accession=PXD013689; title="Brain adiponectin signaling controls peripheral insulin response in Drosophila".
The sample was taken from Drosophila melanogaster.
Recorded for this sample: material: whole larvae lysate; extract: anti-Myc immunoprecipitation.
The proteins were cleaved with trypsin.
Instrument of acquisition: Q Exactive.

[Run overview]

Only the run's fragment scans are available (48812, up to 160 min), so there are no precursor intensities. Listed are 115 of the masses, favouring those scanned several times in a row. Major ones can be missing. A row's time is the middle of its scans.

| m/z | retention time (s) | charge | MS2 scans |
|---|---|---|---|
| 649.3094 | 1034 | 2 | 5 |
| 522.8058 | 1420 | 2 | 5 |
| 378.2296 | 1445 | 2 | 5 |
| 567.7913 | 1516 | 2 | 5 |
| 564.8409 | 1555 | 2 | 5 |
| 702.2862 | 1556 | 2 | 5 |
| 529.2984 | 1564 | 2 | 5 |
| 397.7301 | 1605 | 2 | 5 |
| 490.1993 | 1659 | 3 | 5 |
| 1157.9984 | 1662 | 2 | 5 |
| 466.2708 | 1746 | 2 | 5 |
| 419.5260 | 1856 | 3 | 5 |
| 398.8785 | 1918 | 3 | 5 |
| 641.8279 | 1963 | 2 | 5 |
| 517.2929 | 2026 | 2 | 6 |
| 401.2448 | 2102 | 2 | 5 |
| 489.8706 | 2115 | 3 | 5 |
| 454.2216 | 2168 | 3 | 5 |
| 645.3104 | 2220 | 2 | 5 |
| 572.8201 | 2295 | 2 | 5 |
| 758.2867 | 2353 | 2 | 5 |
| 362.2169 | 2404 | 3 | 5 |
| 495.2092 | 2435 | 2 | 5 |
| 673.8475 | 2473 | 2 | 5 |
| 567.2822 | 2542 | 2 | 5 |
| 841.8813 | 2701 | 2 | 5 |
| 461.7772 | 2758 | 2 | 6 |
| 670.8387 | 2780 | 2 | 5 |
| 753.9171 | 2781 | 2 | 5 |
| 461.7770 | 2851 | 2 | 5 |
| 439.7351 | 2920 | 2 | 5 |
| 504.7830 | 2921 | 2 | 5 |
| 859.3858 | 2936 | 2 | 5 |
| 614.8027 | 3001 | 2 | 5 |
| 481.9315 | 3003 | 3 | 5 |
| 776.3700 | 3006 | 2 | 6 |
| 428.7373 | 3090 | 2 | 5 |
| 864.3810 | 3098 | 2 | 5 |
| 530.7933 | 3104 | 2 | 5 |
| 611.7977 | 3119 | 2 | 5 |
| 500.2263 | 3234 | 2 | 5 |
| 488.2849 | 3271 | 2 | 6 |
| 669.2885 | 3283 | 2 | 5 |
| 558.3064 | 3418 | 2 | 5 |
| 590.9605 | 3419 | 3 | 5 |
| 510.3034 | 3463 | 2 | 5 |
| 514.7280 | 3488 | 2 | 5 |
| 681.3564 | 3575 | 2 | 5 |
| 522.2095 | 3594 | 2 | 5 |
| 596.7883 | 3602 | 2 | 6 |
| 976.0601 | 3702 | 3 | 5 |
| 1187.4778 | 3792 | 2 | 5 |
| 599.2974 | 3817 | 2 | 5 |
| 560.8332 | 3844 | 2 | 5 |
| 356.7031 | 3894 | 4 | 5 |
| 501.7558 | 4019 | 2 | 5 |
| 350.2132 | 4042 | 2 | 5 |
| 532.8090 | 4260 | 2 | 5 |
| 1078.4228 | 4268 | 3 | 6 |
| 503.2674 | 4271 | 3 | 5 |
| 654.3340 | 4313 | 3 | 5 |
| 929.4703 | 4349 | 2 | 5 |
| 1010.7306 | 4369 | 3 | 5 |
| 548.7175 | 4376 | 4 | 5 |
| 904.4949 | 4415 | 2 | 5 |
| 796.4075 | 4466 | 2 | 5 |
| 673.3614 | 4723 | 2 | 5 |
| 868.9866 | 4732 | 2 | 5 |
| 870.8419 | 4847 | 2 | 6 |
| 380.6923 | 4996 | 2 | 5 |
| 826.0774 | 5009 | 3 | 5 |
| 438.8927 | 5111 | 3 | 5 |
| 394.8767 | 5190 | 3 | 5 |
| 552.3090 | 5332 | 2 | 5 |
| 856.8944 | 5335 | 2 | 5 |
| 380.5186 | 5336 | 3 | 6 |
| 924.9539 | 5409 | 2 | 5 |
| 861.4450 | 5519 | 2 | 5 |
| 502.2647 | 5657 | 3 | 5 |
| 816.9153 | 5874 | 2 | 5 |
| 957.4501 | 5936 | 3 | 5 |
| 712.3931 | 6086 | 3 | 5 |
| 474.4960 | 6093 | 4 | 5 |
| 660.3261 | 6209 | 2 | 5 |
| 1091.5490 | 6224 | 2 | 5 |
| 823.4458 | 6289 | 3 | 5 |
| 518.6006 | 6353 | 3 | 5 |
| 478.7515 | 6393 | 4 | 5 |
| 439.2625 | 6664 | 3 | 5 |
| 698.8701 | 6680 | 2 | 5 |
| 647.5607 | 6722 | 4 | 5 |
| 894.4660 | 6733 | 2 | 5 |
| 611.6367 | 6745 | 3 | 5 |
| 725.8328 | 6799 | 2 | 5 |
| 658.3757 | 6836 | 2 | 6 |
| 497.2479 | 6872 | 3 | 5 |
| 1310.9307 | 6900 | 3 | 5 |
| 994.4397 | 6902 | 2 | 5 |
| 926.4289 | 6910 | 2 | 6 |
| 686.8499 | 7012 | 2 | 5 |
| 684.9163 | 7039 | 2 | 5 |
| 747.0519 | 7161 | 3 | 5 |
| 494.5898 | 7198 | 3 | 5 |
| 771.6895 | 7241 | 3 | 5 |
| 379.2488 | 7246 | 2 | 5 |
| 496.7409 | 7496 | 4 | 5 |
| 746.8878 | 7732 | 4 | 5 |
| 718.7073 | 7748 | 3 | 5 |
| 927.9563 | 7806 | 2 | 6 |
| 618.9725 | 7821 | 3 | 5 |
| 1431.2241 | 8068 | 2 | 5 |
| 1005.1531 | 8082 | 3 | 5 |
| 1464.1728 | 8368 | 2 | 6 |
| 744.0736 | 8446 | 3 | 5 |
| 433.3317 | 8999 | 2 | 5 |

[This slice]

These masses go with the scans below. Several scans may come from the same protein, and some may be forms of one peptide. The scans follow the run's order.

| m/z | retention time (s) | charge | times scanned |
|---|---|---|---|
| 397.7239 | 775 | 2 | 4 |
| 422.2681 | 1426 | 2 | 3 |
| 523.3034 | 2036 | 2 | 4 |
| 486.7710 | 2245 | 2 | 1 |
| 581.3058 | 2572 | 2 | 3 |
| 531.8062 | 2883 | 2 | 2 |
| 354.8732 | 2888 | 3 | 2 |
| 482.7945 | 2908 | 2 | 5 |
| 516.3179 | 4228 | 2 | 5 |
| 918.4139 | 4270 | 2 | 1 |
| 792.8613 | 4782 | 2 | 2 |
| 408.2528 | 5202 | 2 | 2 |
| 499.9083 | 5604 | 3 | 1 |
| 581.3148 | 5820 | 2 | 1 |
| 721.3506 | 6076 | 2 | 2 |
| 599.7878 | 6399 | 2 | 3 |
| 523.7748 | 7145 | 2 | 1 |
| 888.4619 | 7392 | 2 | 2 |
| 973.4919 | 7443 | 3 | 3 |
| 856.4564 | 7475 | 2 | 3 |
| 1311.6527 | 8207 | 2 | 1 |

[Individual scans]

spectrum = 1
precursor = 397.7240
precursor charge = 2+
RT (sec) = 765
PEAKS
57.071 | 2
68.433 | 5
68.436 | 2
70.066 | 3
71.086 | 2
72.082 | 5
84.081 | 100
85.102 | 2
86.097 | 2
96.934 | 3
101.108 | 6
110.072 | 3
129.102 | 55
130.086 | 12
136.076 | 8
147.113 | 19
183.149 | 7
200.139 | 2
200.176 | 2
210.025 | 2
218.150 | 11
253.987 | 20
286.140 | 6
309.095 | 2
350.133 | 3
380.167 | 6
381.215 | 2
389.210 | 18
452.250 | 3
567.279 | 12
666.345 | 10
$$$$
Annotated peaks:
m/z 72.082: imm. V
m/z 84.081: imm. K-NH3
m/z 101.108: a1
m/z 129.102: y1-H2O
m/z 130.086: y1-NH3
m/z 136.076: imm. Y
m/z 147.113: y1
m/z 200.139: y2-H2O
m/z 200.176: a2
m/z 218.150: y2
m/z 286.140: VDA internal
m/z 350.133: DAY internal
m/z 381.215: y3
m/z 389.210: prec-NH3 2+
m/z 452.250: y4
m/z 567.279: y5
m/z 666.345: y6
Sequence: KVDAYAK
Probability correct: 0.99
Other candidates: n/a
From: AT01533p (Tmem214, Q9VKM7)

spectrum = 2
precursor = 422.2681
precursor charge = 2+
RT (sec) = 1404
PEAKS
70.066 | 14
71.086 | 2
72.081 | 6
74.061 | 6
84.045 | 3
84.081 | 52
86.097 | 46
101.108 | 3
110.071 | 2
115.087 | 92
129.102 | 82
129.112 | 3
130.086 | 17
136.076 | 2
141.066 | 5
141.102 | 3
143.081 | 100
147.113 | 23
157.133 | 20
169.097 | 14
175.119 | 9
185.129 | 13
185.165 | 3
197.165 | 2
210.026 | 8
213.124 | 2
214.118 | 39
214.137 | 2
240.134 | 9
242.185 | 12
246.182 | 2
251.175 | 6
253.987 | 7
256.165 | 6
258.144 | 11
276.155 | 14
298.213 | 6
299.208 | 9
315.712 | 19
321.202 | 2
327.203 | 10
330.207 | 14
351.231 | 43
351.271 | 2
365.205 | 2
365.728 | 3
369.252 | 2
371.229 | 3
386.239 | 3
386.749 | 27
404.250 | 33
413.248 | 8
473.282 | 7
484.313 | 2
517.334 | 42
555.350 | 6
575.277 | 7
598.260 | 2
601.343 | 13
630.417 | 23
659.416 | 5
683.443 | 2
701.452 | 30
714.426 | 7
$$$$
Annotated peaks:
m/z 84.045: imm. E-H2O
m/z 84.081: imm. K-NH3
m/z 86.097: imm. L/I
m/z 101.108: imm. K
m/z 115.087: a2
m/z 129.102: y1-H2O
m/z 130.086: y1-NH3
m/z 143.081: b2
m/z 147.113: y1
m/z 157.133: AL-CO internal
m/z 185.129: AL internal
m/z 214.118: b3
m/z 242.185: IK internal
m/z 256.165: AAL internal
m/z 258.144: y2-H2O
m/z 276.155: y2
m/z 298.213: ALI internal
m/z 299.208: a4
m/z 315.712: y5 2+
m/z 327.203: b4
m/z 351.231: y6 2+
m/z 369.252: AALI internal
m/z 371.229: IKE internal
m/z 386.239: y3-H2O
m/z 386.749: y7 2+
m/z 404.250: y3
m/z 484.313: LIKE internal
m/z 517.334: y4
m/z 630.417: y5
m/z 683.443: y6-H2O
m/z 701.452: y6
Sequence: AAALIKEK
Probability correct: 0.99
Other candidates: n/a
From: AT01533p (Tmem214, Q9VKM7)

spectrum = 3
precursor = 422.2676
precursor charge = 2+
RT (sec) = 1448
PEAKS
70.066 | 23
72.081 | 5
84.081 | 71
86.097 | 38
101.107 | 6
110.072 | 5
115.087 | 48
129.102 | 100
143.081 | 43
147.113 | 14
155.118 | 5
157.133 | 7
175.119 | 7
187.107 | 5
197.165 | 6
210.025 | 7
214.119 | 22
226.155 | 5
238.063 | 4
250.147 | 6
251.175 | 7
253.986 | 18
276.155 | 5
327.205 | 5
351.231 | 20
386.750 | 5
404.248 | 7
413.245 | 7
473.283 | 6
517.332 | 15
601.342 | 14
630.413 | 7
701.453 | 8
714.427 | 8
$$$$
The same precursor as scan 2. Recurring here: scan 2's y1, y2, y3, y4, y5, y6, y6 2+ and y7 2+.
Annotated peaks:
m/z 84.081: imm. K-NH3
m/z 86.097: imm. L/I
m/z 101.107: imm. K
m/z 115.087: a2
m/z 129.102: y1-H2O
m/z 143.081: b2
m/z 147.113: y1
m/z 214.119: b3
m/z 276.155: y2
m/z 327.205: b4
m/z 351.231: y6 2+
m/z 386.750: y7 2+
m/z 404.248: y3
m/z 517.332: y4
m/z 630.413: y5
m/z 701.453: y6
Sequence: AAALIKEK
Probability correct: 0.99
Other candidates: n/a
From: AT01533p (Tmem214, Q9VKM7)

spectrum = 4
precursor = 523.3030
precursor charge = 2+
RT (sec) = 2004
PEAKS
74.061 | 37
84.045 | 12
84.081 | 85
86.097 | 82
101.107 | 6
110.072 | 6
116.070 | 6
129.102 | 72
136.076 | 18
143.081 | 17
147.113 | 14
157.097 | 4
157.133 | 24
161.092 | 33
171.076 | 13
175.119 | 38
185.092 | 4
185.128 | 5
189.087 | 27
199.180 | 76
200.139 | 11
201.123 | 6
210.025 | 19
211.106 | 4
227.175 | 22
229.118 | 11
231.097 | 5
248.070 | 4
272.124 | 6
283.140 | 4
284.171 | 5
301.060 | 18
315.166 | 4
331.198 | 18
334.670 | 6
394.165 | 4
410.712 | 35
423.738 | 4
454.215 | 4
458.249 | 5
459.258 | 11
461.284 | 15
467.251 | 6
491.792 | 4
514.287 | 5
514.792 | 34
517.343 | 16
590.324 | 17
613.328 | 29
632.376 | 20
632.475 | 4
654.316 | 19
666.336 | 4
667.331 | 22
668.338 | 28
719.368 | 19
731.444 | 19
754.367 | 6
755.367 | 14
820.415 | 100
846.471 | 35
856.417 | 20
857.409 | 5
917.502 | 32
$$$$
Annotated peaks:
m/z 74.061: imm. T
m/z 84.081: imm. K-NH3
m/z 86.097: imm. L/I
m/z 101.107: a1
m/z 175.119: y1
m/z 200.139: b2
m/z 315.166: b3
m/z 423.738: y7 2+
m/z 459.258: y8 2+
m/z 514.792: prec-NH3 2+
m/z 517.343: y4
m/z 632.376: y5
m/z 731.444: y6
m/z 846.471: y7
m/z 917.502: y8
Sequence: KADVDLTKR
Probability correct: 0.99
Other candidates: n/a
From: Small ribosomal subunit protein uS13 (RpS18, P41094)
Apparently also in the isolation window: LITEEASKR (2+), giving b2 227.175, y4 461.284, y5 590.324, y6 719.368, y7 820.415

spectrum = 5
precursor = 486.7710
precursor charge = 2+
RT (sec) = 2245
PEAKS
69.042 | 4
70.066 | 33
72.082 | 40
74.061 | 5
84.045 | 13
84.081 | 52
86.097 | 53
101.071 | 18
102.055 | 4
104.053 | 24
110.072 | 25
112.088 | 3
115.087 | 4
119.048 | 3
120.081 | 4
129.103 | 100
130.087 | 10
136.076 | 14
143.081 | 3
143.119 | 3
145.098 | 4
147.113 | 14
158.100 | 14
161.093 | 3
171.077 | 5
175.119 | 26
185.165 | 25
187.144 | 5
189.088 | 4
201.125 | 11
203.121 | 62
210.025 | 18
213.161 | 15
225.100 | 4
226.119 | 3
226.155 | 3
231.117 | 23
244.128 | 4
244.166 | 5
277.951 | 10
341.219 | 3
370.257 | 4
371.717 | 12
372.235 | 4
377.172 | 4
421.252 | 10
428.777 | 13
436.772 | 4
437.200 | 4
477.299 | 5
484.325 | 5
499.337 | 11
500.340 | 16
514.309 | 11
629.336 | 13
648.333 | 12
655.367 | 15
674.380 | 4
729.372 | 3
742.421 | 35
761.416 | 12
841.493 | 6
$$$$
Annotated peaks:
m/z 70.066: imm. P
m/z 72.082: imm. V
m/z 84.081: imm. K-NH3
m/z 86.097: imm. L/I
m/z 104.053: imm. M
m/z 112.088: imm. R-NH3
m/z 129.103: y1-H2O
m/z 130.087: y1-NH3
m/z 147.113: y1
m/z 185.165: VL-CO internal
m/z 203.121: a2
m/z 213.161: VL internal
m/z 226.155: y2-H2O
m/z 231.117: b2
m/z 244.166: y2
m/z 371.717: y6 2+
m/z 421.252: y7 2+
m/z 514.309: y4
m/z 629.336: y5
m/z 729.372: b6
m/z 742.421: y6
m/z 841.493: y7
Sequence: MVLDRNPK
Probability correct: 0.90
Other candidates: n/a
From: Catalase (Cat, P17336)

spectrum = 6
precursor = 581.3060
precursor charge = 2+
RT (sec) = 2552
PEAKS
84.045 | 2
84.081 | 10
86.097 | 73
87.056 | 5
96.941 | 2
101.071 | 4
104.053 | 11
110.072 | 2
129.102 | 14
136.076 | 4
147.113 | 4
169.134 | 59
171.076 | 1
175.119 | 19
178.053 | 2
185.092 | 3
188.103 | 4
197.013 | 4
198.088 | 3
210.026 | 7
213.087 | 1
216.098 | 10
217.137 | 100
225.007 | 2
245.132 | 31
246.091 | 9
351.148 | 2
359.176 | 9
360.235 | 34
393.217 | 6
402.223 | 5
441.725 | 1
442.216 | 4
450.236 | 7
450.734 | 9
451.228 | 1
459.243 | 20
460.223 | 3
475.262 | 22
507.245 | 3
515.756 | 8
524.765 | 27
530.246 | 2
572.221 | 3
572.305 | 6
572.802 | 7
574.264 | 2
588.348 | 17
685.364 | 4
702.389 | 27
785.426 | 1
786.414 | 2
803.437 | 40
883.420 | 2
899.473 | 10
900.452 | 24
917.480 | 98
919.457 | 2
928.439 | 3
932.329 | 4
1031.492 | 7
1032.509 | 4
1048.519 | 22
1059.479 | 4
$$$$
Annotated peaks:
m/z 84.081: imm. K-NH3
m/z 86.097: imm. L/I
m/z 87.056: imm. N
m/z 104.053: imm. M
m/z 175.119: y1
m/z 188.103: NT-CO internal
m/z 198.088: NT-H2O internal
m/z 216.098: NT internal
m/z 217.137: a2
m/z 245.132: b2
m/z 246.091: MN internal
m/z 359.176: b3
m/z 360.235: y3
m/z 393.217: y7-H2O 2+
m/z 402.223: y7 2+
m/z 442.216: b4-H2O
m/z 450.236: y8-H2O 2+
m/z 450.734: y8-NH3 2+
m/z 459.243: y8 2+
m/z 460.223: b4
m/z 475.262: y4
m/z 515.756: y9-H2O 2+
m/z 524.765: y9 2+
m/z 572.305: prec-H2O 2+
m/z 572.802: prec-H2O 2+ M+1
m/z 574.264: b5
m/z 588.348: y5
m/z 685.364: y6-NH3
m/z 702.389: y6
m/z 785.426: y7-H2O
m/z 786.414: y7-NH3
m/z 803.437: y7
m/z 899.473: y8-H2O
m/z 900.452: y8-NH3
m/z 917.480: y8
m/z 1031.492: y9-NH3
m/z 1048.519: y9
Sequence: IMNTNIDGKR
Probability correct: 0.99
Other candidates: n/a
From: Small ribosomal subunit protein uS13 (RpS18, P41094)

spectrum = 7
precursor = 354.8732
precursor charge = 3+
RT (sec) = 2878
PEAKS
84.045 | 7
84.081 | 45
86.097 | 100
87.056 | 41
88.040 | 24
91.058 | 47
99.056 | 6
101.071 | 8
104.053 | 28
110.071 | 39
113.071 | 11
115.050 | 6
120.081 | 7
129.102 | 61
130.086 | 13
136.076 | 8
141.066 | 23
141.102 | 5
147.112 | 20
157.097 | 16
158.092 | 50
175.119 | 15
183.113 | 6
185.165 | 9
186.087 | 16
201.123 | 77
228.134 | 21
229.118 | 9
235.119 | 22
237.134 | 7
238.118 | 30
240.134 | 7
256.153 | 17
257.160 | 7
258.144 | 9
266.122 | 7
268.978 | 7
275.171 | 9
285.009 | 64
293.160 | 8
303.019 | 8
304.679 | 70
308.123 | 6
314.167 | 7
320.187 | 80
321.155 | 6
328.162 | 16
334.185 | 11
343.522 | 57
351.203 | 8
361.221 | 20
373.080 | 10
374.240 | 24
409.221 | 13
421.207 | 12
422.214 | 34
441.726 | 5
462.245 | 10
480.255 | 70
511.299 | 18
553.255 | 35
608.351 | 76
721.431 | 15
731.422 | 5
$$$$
Annotated peaks:
m/z 84.045: imm. Q-NH3
m/z 84.081: imm. K-NH3
m/z 86.097: imm. L/I
m/z 87.056: a1
m/z 101.071: imm. Q
m/z 110.071: imm. H
m/z 129.102: y1-H2O
m/z 130.086: y1-NH3
m/z 147.112: y1
m/z 158.092: a2
m/z 186.087: b2
m/z 228.134: AGV internal
m/z 256.153: y4 2+
m/z 257.160: y2-H2O
m/z 258.144: y2-NH3
m/z 275.171: y2
m/z 304.679: y5 2+
m/z 334.185: PHV internal
m/z 361.221: y6 2+
m/z 374.240: y3
m/z 462.245: PHVQ internal
m/z 511.299: y4
m/z 608.351: y5
m/z 721.431: y6
Sequence: NAGVLPHVQK
Probability correct: 0.99
Other candidates: n/a
From: AT01533p (Tmem214, Q9VKM7)

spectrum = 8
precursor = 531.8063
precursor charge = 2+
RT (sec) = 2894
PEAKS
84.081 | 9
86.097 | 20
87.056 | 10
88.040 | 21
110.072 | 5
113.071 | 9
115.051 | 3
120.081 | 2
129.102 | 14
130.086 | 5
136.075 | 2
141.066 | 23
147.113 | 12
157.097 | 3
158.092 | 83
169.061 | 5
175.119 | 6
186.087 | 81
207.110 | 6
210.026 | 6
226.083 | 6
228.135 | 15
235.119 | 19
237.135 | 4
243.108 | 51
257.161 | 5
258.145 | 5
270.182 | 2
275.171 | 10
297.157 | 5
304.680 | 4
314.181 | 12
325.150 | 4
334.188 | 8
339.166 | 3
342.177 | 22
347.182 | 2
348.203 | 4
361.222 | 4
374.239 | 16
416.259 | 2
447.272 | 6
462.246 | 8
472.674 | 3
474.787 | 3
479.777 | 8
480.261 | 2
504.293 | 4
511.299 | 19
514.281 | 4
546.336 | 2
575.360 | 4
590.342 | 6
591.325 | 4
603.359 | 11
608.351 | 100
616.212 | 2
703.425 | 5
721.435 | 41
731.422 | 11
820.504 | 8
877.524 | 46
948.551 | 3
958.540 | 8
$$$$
Same neutral mass as scan 7, at another charge and at about the same time. The peaks in common include that scan's y1, y2, y3, y4, y5, y5 2+, y6 and y6 2+.
Annotated peaks:
m/z 84.081: imm. K-NH3
m/z 86.097: imm. L/I
m/z 87.056: a1
m/z 110.072: imm. H
m/z 129.102: y1-H2O
m/z 130.086: y1-NH3
m/z 147.113: y1
m/z 157.097: GV internal
m/z 158.092: a2
m/z 169.061: b2-NH3
m/z 186.087: b2
m/z 226.083: b3-NH3
m/z 228.135: VQ internal
m/z 235.119: PH internal
m/z 237.135: HV internal
m/z 243.108: b3
m/z 257.161: y2-H2O
m/z 258.145: y2-NH3
m/z 270.182: GVL internal
m/z 275.171: y2
m/z 304.680: y5 2+
m/z 314.181: a4
m/z 325.150: b4-NH3
m/z 334.188: PHV internal
m/z 342.177: b4
m/z 348.203: LPH internal
m/z 361.222: y6 2+
m/z 374.239: y3
m/z 447.272: VLPH internal
m/z 462.246: PHVQ internal
m/z 474.787: y9 2+
m/z 511.299: y4
m/z 591.325: y5-NH3
m/z 608.351: y5
m/z 721.435: y6
m/z 820.504: y7
m/z 877.524: y8
Sequence: NAGVLPHVQK
Probability correct: 0.99
Other candidates: n/a
From: AT01533p (Tmem214, Q9VKM7)

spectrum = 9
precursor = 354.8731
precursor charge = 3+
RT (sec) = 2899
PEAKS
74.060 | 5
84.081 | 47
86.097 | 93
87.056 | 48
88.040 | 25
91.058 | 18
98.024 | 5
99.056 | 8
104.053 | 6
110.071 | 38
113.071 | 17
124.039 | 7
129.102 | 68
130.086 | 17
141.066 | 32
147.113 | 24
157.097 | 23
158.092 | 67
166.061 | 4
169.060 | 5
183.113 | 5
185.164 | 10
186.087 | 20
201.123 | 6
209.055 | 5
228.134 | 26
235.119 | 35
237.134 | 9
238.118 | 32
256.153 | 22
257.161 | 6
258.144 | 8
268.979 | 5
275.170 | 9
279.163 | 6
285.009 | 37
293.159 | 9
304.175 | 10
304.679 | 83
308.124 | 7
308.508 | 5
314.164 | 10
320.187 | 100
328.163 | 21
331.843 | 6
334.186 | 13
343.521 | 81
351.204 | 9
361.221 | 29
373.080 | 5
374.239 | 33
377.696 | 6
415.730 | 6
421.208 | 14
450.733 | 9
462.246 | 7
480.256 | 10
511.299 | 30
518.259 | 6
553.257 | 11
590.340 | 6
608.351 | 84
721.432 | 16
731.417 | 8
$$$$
Same precursor as scan 7 and at about the same time. The peaks in common include scan 7's y2, y3, y4, y4 2+, y5, y5 2+, y6 and y6 2+.
Annotated peaks:
m/z 74.060: y1 2+
m/z 84.081: imm. K-NH3
m/z 86.097: imm. L/I
m/z 87.056: a1
m/z 110.071: imm. H
m/z 129.102: y1-H2O
m/z 130.086: y1-NH3
m/z 147.113: y1
m/z 157.097: GV internal
m/z 158.092: a2
m/z 169.060: b2-NH3
m/z 186.087: b2
m/z 228.134: VQ internal
m/z 235.119: PH internal
m/z 237.134: HV internal
m/z 256.153: y4 2+
m/z 257.161: y2-H2O
m/z 258.144: y2-NH3
m/z 275.170: y2
m/z 304.679: y5 2+
m/z 334.186: PHV internal
m/z 361.221: y6 2+
m/z 374.239: y3
m/z 462.246: PHVQ internal
m/z 511.299: y4
m/z 608.351: y5
m/z 721.432: y6
Sequence: NAGVLPHVQK
Probability correct: 0.99
Other candidates: n/a
From: AT01533p (Tmem214, Q9VKM7)

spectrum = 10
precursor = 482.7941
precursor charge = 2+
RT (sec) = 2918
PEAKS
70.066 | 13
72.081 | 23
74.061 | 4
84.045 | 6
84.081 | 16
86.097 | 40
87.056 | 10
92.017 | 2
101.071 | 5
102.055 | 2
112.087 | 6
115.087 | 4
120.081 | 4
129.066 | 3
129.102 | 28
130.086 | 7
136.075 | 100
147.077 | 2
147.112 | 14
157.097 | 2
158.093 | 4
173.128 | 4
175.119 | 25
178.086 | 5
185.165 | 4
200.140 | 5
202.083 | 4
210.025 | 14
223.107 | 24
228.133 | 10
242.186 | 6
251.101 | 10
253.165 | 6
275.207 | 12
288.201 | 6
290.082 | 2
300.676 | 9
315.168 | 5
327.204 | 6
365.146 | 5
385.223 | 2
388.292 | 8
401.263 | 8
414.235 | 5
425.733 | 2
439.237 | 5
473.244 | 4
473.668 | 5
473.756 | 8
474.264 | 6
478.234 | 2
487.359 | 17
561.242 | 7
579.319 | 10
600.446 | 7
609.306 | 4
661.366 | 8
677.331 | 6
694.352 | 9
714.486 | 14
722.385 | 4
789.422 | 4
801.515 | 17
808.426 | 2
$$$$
Annotated peaks:
m/z 72.081: imm. V
m/z 84.081: imm. K-NH3
m/z 86.097: imm. L/I
m/z 87.056: imm. N
m/z 129.102: y1-H2O
m/z 130.086: y1-NH3
m/z 136.075: imm. Y
m/z 147.112: y1
m/z 200.140: NI-CO internal
m/z 202.083: SN internal
m/z 223.107: a2
m/z 228.133: NI internal
m/z 242.186: LK internal
m/z 251.101: b2
m/z 275.207: y2
m/z 315.168: SNI internal
m/z 327.204: NIV internal
m/z 365.146: b3
m/z 388.292: y3
m/z 401.263: y7 2+
m/z 414.235: SNIV internal
m/z 478.234: b4
m/z 487.359: y4
m/z 600.446: y5
m/z 714.486: y6
m/z 801.515: y7
Sequence: YSNIVLKK
Probability correct: 0.99
Other candidates: n/a
From: Small ribosomal subunit protein uS13 (RpS18, P41094)

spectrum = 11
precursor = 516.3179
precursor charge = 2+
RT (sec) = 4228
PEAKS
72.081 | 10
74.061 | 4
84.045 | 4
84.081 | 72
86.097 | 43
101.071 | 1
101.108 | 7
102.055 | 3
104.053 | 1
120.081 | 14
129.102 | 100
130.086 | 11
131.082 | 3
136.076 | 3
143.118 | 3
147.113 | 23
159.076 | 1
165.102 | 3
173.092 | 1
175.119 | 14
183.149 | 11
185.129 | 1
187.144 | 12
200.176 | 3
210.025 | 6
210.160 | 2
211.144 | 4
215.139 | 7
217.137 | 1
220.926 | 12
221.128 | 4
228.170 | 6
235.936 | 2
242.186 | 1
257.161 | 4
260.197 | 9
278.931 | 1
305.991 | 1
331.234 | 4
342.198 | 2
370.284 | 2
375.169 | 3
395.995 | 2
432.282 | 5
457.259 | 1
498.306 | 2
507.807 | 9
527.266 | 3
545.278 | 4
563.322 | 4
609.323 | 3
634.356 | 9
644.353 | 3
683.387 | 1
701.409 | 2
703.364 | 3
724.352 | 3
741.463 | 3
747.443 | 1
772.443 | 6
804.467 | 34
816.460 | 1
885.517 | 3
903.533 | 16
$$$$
Annotated peaks:
m/z 72.081: imm. V
m/z 74.061: imm. T
m/z 84.081: imm. K-NH3
m/z 86.097: imm. L/I
m/z 101.108: a1
m/z 104.053: imm. M
m/z 129.102: y1-H2O
m/z 130.086: y1-NH3
m/z 147.113: y1
m/z 200.176: a2
m/z 210.160: b2-H2O
m/z 211.144: b2-NH3
m/z 228.170: b2
m/z 242.186: y2-H2O
m/z 260.197: y2
m/z 331.234: y3
m/z 342.198: b7-H2O 2+
m/z 375.169: AMTA internal
m/z 432.282: y4
m/z 507.807: prec-NH3 2+
m/z 563.322: y5
m/z 634.356: y6
m/z 683.387: b7-H2O
m/z 701.409: b7
m/z 747.443: y7
m/z 772.443: b8
m/z 804.467: y8
m/z 885.517: b9
m/z 903.533: y9
Sequence: KVGIAMTAIK
Probability correct: 0.99
Other candidates: n/a
From: Small ribosomal subunit protein uS13 (RpS18, P41094)

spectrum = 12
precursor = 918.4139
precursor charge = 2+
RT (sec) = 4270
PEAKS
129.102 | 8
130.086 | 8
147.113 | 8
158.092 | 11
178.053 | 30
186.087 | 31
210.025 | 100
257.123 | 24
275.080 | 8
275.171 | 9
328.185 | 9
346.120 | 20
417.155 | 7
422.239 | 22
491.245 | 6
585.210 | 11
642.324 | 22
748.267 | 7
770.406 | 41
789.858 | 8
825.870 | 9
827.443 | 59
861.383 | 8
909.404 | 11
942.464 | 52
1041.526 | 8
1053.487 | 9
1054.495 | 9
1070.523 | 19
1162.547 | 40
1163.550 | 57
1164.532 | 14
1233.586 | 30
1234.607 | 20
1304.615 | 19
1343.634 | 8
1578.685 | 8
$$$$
Annotated peaks:
m/z 129.102: y1-H2O
m/z 130.086: y1-NH3
m/z 147.113: y1
m/z 158.092: a2
m/z 186.087: b2
m/z 257.123: b3
m/z 275.080: C(cam)N internal
m/z 275.171: y3
m/z 346.120: AC(cam)N internal
m/z 417.155: b4
m/z 422.239: y4
m/z 585.210: b6-NH3
m/z 642.324: y6
m/z 748.267: b7-NH3
m/z 789.858: y14 2+
m/z 827.443: y8
m/z 909.404: prec-NH3 2+
m/z 942.464: y9
m/z 1053.487: y10-NH3
m/z 1054.495: y10-NH3 M+1
m/z 1070.523: y10
m/z 1233.586: y11
m/z 1304.615: y12
m/z 1578.685: y14
Sequence: NAAC(cam)NAYQN(deam)GKGYFGAK as its M+1 isotope
Probability correct: 0.90
Other candidates: n/a
From: AT01533p (Tmem214, Q9VKM7)

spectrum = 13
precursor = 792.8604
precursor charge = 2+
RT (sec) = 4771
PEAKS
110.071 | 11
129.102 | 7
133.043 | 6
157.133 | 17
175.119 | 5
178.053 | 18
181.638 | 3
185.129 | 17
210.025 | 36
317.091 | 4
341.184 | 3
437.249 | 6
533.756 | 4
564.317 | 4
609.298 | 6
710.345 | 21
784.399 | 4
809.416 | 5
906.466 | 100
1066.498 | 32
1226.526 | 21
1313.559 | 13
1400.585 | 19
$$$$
Annotated peaks:
m/z 133.043: imm. C(cam)
m/z 157.133: a2
m/z 175.119: y1
m/z 185.129: b2
m/z 341.184: b4-H2O
m/z 437.249: y3
m/z 533.756: y9 2+
m/z 609.298: y5
m/z 710.345: y6
m/z 809.416: y7
m/z 906.466: y8
m/z 1066.498: y9
m/z 1226.526: y10
m/z 1313.559: y11
m/z 1400.585: y12
Sequence: ALSSC(cam)C(cam)PVTGDVYR
Probability correct: 0.99
Other candidates: n/a
From: Catalase (Cat, P17336)

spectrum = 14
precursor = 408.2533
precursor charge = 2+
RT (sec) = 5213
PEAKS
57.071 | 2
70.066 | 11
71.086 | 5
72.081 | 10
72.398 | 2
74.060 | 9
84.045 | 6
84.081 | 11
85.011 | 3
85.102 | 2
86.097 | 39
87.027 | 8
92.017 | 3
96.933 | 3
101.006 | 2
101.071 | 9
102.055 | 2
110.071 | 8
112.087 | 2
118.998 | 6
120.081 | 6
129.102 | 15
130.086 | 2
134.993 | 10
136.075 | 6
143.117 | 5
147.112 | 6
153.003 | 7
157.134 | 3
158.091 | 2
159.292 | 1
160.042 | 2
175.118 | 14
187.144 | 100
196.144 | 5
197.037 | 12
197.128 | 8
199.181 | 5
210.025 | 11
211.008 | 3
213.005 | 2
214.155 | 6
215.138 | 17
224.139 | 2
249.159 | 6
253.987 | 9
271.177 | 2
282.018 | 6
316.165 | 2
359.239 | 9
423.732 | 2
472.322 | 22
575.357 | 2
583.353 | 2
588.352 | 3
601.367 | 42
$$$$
Annotated peaks:
m/z 74.060: a1
m/z 84.045: imm. E-H2O
m/z 86.097: imm. L/I
m/z 102.055: imm. E
m/z 112.087: imm. R-NH3
m/z 158.091: y1-NH3
m/z 175.118: y1
m/z 187.144: a2
m/z 197.128: b2-H2O
m/z 215.138: b2
m/z 271.177: y2-NH3
m/z 359.239: y3
m/z 472.322: y4
m/z 583.353: y5-H2O
m/z 601.367: y5
Sequence: TLELALR
Probability correct: 0.95
Other candidates: n/a
From: AT01533p (Tmem214, Q9VKM7)

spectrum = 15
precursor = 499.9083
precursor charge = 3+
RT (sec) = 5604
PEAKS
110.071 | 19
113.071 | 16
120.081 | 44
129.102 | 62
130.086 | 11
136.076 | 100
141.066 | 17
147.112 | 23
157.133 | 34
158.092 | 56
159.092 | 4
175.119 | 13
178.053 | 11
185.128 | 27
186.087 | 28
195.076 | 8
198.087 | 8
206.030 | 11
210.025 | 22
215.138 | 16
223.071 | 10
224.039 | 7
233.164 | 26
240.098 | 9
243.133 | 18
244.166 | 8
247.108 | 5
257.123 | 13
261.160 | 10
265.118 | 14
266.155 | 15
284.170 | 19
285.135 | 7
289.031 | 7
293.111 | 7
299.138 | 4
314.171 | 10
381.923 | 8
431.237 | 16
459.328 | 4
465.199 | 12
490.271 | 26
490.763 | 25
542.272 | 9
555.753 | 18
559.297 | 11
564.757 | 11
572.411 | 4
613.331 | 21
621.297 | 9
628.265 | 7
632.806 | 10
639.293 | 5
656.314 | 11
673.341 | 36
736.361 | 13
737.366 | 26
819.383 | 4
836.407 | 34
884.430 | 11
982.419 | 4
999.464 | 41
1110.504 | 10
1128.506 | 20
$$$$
Annotated peaks:
m/z 110.071: imm. H
m/z 120.081: imm. F
m/z 129.102: y1-H2O
m/z 130.086: y1-NH3
m/z 136.076: imm. Y
m/z 147.112: y1
m/z 157.133: AL-CO internal
m/z 158.092: a2
m/z 185.128: AL internal
m/z 186.087: b2
m/z 215.138: LE-CO internal
m/z 240.098: b3-NH3
m/z 243.133: LE internal
m/z 257.123: b3
m/z 265.118: EY-CO internal
m/z 284.170: y2
m/z 285.135: FH internal
m/z 293.111: EY internal
m/z 314.171: ALE internal
m/z 431.237: y3
m/z 542.272: y4-NH3
m/z 555.753: y8-H2O 2+
m/z 559.297: y4
m/z 564.757: y8 2+
m/z 621.297: y9 2+
m/z 656.314: y5-NH3
m/z 673.341: y5
m/z 819.383: y6-NH3
m/z 836.407: y6
m/z 999.464: y7
m/z 1110.504: y8-H2O
m/z 1128.506: y8
Sequence: NAALEYYNQFHK
Probability correct: 0.99
Other candidates: n/a
From: AT01533p (Tmem214, Q9VKM7)

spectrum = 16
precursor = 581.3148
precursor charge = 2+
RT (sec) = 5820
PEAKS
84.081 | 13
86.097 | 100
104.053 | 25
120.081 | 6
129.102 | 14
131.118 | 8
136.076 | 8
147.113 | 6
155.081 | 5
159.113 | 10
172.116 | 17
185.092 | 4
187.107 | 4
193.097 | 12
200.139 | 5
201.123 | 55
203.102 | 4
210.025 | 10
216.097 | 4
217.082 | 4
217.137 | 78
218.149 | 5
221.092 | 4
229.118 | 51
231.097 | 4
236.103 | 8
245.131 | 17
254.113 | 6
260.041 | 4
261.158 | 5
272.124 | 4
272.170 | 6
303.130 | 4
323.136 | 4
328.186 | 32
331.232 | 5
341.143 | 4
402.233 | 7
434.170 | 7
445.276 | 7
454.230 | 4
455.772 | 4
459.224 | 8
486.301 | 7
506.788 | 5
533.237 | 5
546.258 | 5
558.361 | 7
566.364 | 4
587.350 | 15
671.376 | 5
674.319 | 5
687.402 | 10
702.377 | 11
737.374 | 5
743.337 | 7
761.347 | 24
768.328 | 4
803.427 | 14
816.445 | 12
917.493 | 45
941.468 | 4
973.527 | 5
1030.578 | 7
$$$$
Annotated peaks:
m/z 84.081: imm. K-NH3
m/z 86.097: imm. L/I
m/z 104.053: imm. M
m/z 129.102: y1-H2O
m/z 147.113: y1
m/z 200.139: y2-H2O
m/z 201.123: y2-NH3
m/z 203.102: TE-CO internal
m/z 217.137: a2
m/z 218.149: y2
m/z 231.097: TE internal
m/z 245.131: b2
m/z 331.232: y3
m/z 445.276: y4
m/z 506.788: y9-H2O 2+
m/z 558.361: y5
m/z 687.402: y6
m/z 816.445: y7
m/z 917.493: y8
m/z 1030.578: y9
Sequence: MLTEELNLAK
Probability correct: 0.99
Other candidates: n/a
From: Catalase (Cat, P17336)
Apparently also in the isolation window: KGEKDIPGLTDTTIPR (3+), giving y2 272.170, y4 486.301, y5 587.350, b6 671.376, y6 702.377, y7 803.427, y9 973.527

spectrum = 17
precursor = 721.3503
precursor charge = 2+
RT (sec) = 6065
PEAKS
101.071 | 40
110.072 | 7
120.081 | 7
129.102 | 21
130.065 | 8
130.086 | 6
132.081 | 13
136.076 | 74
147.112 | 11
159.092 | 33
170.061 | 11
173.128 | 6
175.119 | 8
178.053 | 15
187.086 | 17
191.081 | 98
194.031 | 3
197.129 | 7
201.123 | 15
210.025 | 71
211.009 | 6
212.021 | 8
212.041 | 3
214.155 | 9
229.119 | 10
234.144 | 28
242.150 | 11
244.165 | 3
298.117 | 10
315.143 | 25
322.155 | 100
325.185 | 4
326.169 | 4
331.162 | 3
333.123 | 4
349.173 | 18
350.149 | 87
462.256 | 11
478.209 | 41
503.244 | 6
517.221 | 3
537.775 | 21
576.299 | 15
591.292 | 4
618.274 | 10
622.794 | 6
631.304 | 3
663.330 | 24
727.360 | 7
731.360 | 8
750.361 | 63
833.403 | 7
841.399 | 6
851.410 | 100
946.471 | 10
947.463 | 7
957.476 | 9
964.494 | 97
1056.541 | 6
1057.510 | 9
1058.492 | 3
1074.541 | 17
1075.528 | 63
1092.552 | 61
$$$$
Annotated peaks:
m/z 101.071: imm. Q
m/z 129.102: y1-H2O
m/z 130.086: y1-NH3
m/z 136.076: imm. Y
m/z 147.112: y1
m/z 159.092: imm. W
m/z 201.123: LD-CO internal
m/z 214.155: QL-CO internal
m/z 229.119: LD internal
m/z 234.144: y2
m/z 242.150: QL internal
m/z 315.143: WQ internal
m/z 322.155: a2
m/z 331.162: y3-H2O
m/z 349.173: y3
m/z 350.149: b2
m/z 462.256: y4
m/z 478.209: b3
m/z 537.775: y10-H2O 2+
m/z 576.299: y5
m/z 591.292: b4
m/z 631.304: y11-NH3 2+
m/z 663.330: y6
m/z 750.361: y7
m/z 833.403: y8-H2O
m/z 851.410: y8
m/z 947.463: y9-NH3
m/z 964.494: y9
m/z 1074.541: y10-H2O
m/z 1075.528: b9-H2O
m/z 1092.552: y10
Sequence: YWQLTSSNLDSK
Probability correct: 0.99
Other candidates: n/a
From: Small ribosomal subunit protein uS13 (RpS18, P41094)

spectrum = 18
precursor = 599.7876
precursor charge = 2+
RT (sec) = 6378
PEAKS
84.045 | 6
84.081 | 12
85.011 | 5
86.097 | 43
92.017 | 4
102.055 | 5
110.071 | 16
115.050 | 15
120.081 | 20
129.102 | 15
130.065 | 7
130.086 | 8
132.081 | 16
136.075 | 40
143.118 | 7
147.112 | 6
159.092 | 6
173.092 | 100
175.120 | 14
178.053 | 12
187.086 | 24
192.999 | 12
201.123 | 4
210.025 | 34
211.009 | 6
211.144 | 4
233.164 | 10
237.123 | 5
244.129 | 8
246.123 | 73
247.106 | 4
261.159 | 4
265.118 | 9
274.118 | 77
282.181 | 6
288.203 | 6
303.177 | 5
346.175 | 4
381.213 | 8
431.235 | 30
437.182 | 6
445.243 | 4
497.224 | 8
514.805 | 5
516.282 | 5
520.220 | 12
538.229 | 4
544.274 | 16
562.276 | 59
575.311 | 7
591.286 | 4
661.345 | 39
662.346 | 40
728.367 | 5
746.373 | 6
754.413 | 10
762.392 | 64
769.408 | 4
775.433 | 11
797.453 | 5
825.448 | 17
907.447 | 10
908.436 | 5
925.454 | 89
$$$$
Annotated peaks:
m/z 136.075: imm. Y
m/z 159.092: imm. W
m/z 175.120: y1
m/z 201.123: TV internal
m/z 237.123: YT-CO internal
m/z 246.123: a2
m/z 247.106: YT-H2O internal
m/z 265.118: YT internal
m/z 274.118: b2
m/z 303.177: y3
m/z 431.235: y5
m/z 437.182: b3
m/z 520.220: b4-H2O
m/z 538.229: b4
m/z 562.276: y6
m/z 661.345: y7
m/z 762.392: y8
m/z 907.447: y9-H2O
m/z 908.436: y9-NH3
m/z 925.454: y9
Sequence: SWYTVMGAGAR
Probability correct: 0.99
Other candidates: n/a
From: AT01533p (Tmem214, Q9VKM7)

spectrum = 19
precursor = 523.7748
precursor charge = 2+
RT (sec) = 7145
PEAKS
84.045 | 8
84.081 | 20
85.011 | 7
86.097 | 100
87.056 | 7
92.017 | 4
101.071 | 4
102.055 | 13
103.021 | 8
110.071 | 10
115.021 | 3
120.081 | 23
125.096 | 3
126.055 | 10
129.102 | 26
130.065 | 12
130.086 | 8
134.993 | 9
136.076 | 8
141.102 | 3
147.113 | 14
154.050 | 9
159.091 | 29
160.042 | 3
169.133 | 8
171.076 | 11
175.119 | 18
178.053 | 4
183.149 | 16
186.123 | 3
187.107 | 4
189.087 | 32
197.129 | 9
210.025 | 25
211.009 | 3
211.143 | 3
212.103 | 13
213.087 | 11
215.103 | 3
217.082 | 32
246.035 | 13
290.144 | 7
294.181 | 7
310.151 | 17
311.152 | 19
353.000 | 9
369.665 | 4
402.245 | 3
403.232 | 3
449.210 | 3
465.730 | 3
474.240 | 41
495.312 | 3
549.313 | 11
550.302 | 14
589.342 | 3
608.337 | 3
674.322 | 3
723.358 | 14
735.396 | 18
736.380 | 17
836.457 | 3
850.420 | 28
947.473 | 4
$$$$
Annotated peaks:
m/z 86.097: imm. L/I
m/z 87.056: imm. N
m/z 120.081: imm. F
m/z 159.091: imm. W
m/z 169.133: a2
m/z 175.119: y1
m/z 197.129: b2
m/z 290.144: y2
m/z 403.232: y3
m/z 465.730: y7-NH3 2+
m/z 474.240: y7 2+
m/z 550.302: y4
m/z 736.380: y5
m/z 850.420: y6
m/z 947.473: y7
Sequence: VPNWFLN(deam)R
Probability correct: 0.90
Other candidates: VPN(deam)WFLNR - 0.05
Same sequence; the site is what is uncertain.
From: Small ribosomal subunit protein uS13 (RpS18, P41094)

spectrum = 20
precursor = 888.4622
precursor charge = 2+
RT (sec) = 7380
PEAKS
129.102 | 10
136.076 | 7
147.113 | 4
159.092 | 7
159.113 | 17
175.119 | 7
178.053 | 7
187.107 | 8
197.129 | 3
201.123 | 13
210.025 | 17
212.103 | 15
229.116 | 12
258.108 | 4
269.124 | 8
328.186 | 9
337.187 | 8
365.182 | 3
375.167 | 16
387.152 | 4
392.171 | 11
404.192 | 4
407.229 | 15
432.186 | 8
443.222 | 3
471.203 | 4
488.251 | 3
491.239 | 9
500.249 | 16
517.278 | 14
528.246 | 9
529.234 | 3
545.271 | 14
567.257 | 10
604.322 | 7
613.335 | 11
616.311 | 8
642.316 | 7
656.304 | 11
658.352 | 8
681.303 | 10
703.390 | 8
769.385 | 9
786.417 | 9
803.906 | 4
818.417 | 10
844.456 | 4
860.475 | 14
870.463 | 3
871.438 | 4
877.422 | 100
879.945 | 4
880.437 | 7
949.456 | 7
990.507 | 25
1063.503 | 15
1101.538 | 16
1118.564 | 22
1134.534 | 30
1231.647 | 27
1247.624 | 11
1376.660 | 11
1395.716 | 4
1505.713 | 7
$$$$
Annotated peaks:
m/z 129.102: y1-H2O
m/z 136.076: imm. Y
m/z 147.113: y1
m/z 197.129: PV internal
m/z 212.103: PN internal
m/z 269.124: GPN internal
m/z 365.182: b4-NH3
m/z 375.167: PNY internal
m/z 407.229: y3
m/z 432.186: GPNY internal
m/z 471.203: PVNC(cam) internal
m/z 488.251: PNYL internal
m/z 517.278: a5
m/z 528.246: b5-NH3
m/z 545.271: b5
m/z 567.257: y4
m/z 616.311: PNYLQ internal
m/z 658.352: b6
m/z 681.303: y5
m/z 769.385: b7-NH3
m/z 786.417: b7
m/z 877.422: y7
m/z 879.945: prec-NH3 2+
m/z 990.507: y8
m/z 1101.538: y9-NH3
m/z 1118.564: y9
m/z 1231.647: y10
Sequence: LGPNYLQIPVNC(cam)PYK
Probability correct: 0.99
Other candidates: n/a
From: Catalase (Cat, P17336)

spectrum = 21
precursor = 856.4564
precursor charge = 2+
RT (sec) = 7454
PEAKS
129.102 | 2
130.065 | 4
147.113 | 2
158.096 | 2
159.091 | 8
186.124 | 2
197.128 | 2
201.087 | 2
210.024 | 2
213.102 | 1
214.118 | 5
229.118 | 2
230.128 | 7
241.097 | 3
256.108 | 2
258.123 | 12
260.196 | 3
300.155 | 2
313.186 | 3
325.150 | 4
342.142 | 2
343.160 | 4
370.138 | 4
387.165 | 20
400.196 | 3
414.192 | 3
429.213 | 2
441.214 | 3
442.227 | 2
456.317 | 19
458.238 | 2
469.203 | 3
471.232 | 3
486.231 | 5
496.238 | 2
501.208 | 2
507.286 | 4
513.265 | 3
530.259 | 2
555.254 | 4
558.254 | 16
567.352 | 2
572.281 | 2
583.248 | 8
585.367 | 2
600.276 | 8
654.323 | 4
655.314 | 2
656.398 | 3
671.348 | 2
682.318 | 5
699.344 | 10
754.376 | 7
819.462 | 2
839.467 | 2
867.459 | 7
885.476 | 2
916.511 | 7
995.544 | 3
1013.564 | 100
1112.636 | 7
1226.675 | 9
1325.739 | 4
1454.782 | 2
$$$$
Annotated peaks:
m/z 129.102: y1-H2O
m/z 147.113: y1
m/z 159.091: imm. W
m/z 186.124: VN-CO internal
m/z 197.128: VP internal
m/z 201.087: AE internal
m/z 214.118: VN internal
m/z 229.118: EV internal
m/z 230.128: a2
m/z 258.123: b2
m/z 260.196: y2
m/z 300.155: AEV internal
m/z 313.186: VNV internal
m/z 325.150: EVN-H2O internal
m/z 343.160: EVN internal
m/z 387.165: b3
m/z 429.213: PPYA internal
m/z 442.227: EVNV internal
m/z 456.317: y4
m/z 458.238: a4
m/z 486.231: b4
m/z 507.286: y9 2+
m/z 558.254: PPYAE internal
m/z 567.352: y5-H2O
m/z 572.281: a5
m/z 583.248: b5-NH3
m/z 600.276: b5
m/z 656.398: y6
m/z 671.348: a6
m/z 682.318: b6-NH3
m/z 699.344: b6
m/z 819.462: y7
m/z 916.511: y8
m/z 1013.564: y9
m/z 1112.636: y10
m/z 1226.675: y11
m/z 1325.739: y12
m/z 1454.782: y13
Sequence: WAEVNVPPYAEPVIK
Probability correct: 0.99
Other candidates: n/a
From: AT01533p (Tmem214, Q9VKM7)

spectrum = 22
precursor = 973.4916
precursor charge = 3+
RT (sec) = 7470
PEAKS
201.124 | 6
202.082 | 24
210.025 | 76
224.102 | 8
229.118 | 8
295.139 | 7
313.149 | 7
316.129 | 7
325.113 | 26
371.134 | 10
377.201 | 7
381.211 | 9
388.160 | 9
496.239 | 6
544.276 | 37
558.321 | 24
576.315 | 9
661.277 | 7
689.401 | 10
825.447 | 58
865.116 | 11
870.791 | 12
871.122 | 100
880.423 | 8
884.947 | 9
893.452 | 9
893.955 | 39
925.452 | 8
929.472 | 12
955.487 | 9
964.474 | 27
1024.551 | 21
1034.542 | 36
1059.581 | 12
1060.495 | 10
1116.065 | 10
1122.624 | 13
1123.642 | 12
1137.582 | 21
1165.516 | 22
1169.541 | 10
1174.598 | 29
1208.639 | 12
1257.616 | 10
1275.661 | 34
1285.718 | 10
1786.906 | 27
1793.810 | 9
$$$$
Annotated peaks: none
Sequence: not identified

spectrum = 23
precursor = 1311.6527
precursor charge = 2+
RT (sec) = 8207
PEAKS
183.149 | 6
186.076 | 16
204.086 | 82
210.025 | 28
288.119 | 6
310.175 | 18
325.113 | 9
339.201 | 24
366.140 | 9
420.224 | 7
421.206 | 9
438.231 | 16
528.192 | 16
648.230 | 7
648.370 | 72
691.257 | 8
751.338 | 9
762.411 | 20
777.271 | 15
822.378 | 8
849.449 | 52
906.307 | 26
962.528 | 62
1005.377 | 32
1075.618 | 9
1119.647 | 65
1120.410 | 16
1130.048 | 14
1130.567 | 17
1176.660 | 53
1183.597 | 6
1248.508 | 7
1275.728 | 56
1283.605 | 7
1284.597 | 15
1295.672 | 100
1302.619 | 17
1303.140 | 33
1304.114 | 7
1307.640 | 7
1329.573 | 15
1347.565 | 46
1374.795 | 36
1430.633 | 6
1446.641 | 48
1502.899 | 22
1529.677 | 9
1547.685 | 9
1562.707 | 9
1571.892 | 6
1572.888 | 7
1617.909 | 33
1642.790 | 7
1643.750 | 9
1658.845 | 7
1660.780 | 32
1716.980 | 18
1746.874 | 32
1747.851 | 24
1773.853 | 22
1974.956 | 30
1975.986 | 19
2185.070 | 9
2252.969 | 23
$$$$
Annotated peaks:
m/z 310.175: y2
m/z 339.201: PLQ internal
m/z 420.224: y3-H2O
m/z 421.206: y3-NH3
m/z 438.231: y3
m/z 648.230: b6
m/z 648.370: y5
m/z 762.411: y6
m/z 777.271: b7
m/z 822.378: b15-NH3 2+
m/z 849.449: y7
m/z 906.307: b8
m/z 962.528: y8
m/z 1005.377: b9
m/z 1075.618: y9
m/z 1120.410: b10
m/z 1176.660: y10
m/z 1248.508: b11
m/z 1275.728: y11
m/z 1303.140: prec-NH3 2+
m/z 1329.573: b12-H2O
m/z 1347.565: b12
m/z 1374.795: y12
m/z 1446.641: b13
m/z 1502.899: y13
m/z 1529.677: b14-H2O
m/z 1547.685: b14
m/z 1617.909: y14
m/z 1642.790: b15-H2O
m/z 1643.750: b15-NH3
m/z 1660.780: b15
m/z 1716.980: y15
m/z 1773.853: b16
m/z 1974.956: b18
m/z 2185.070: b20
Sequence: AGEC(cam)TEEEVDKVVTIISNPLQYK
Probability correct: 0.99
Other candidates: n/a
From: Small ribosomal subunit protein uS13 (RpS18, P41094)

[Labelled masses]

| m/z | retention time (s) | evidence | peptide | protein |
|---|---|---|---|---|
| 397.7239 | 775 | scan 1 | KVDAYAK | Tmem214 |
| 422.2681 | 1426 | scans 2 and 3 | AAALIKEK | Tmem214 |
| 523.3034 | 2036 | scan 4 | KADVDLTKR | RpS18 |
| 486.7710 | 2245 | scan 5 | MVLDRNPK | Cat |
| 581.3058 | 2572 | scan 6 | IMNTNIDGKR | RpS18 |
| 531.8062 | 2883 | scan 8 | NAGVLPHVQK | Tmem214 |
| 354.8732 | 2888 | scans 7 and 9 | NAGVLPHVQK | Tmem214 |
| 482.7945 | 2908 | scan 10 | YSNIVLKK | RpS18 |
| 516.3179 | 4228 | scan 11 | KVGIAMTAIK | RpS18 |
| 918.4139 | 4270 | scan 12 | NAAC(cam)NAYQN(deam)GKGYFGAK as its M+1 isotope | Tmem214 |
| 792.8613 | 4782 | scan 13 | ALSSC(cam)C(cam)PVTGDVYR | Cat |
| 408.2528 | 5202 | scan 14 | TLELALR | Tmem214 |
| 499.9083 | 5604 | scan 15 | NAALEYYNQFHK | Tmem214 |
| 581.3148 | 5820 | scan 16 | MLTEELNLAK | Cat |
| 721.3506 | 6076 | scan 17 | YWQLTSSNLDSK | RpS18 |
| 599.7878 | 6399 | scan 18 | SWYTVMGAGAR | Tmem214 |
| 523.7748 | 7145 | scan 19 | VPNWFLN(deam)R (site uncertain) | RpS18 |
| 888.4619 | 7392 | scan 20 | LGPNYLQIPVNC(cam)PYK | Cat |
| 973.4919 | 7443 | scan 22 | no label | - |
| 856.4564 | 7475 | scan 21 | WAEVNVPPYAEPVIK | Tmem214 |
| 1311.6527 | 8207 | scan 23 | AGEC(cam)TEEEVDKVVTIISNPLQYK | RpS18 |

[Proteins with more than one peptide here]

- Scans 1, 2, 3, 7, 8, 9, 12, 14, 15, 18 and 21: 8 peptides of AT01533p (Tmem214, Q9VKM7). These scans cover residues 105-111, 528-548, 552-566, 577-593, 630-637 and 657-675 of its 677 residues.
- Scans 4, 6, 10, 11, 17, 19 and 23: 7 peptides of Small ribosomal subunit protein uS13 (RpS18, P41094). These scans cover residues 15-34, 40-86 and 95-106 of its 152 residues.
- Scans 5, 13, 16 and 20: 4 peptides of Catalase (Cat, P17336). These scans cover residues 314-321, 364-378, 418-431 and 493-502 of its 506 residues.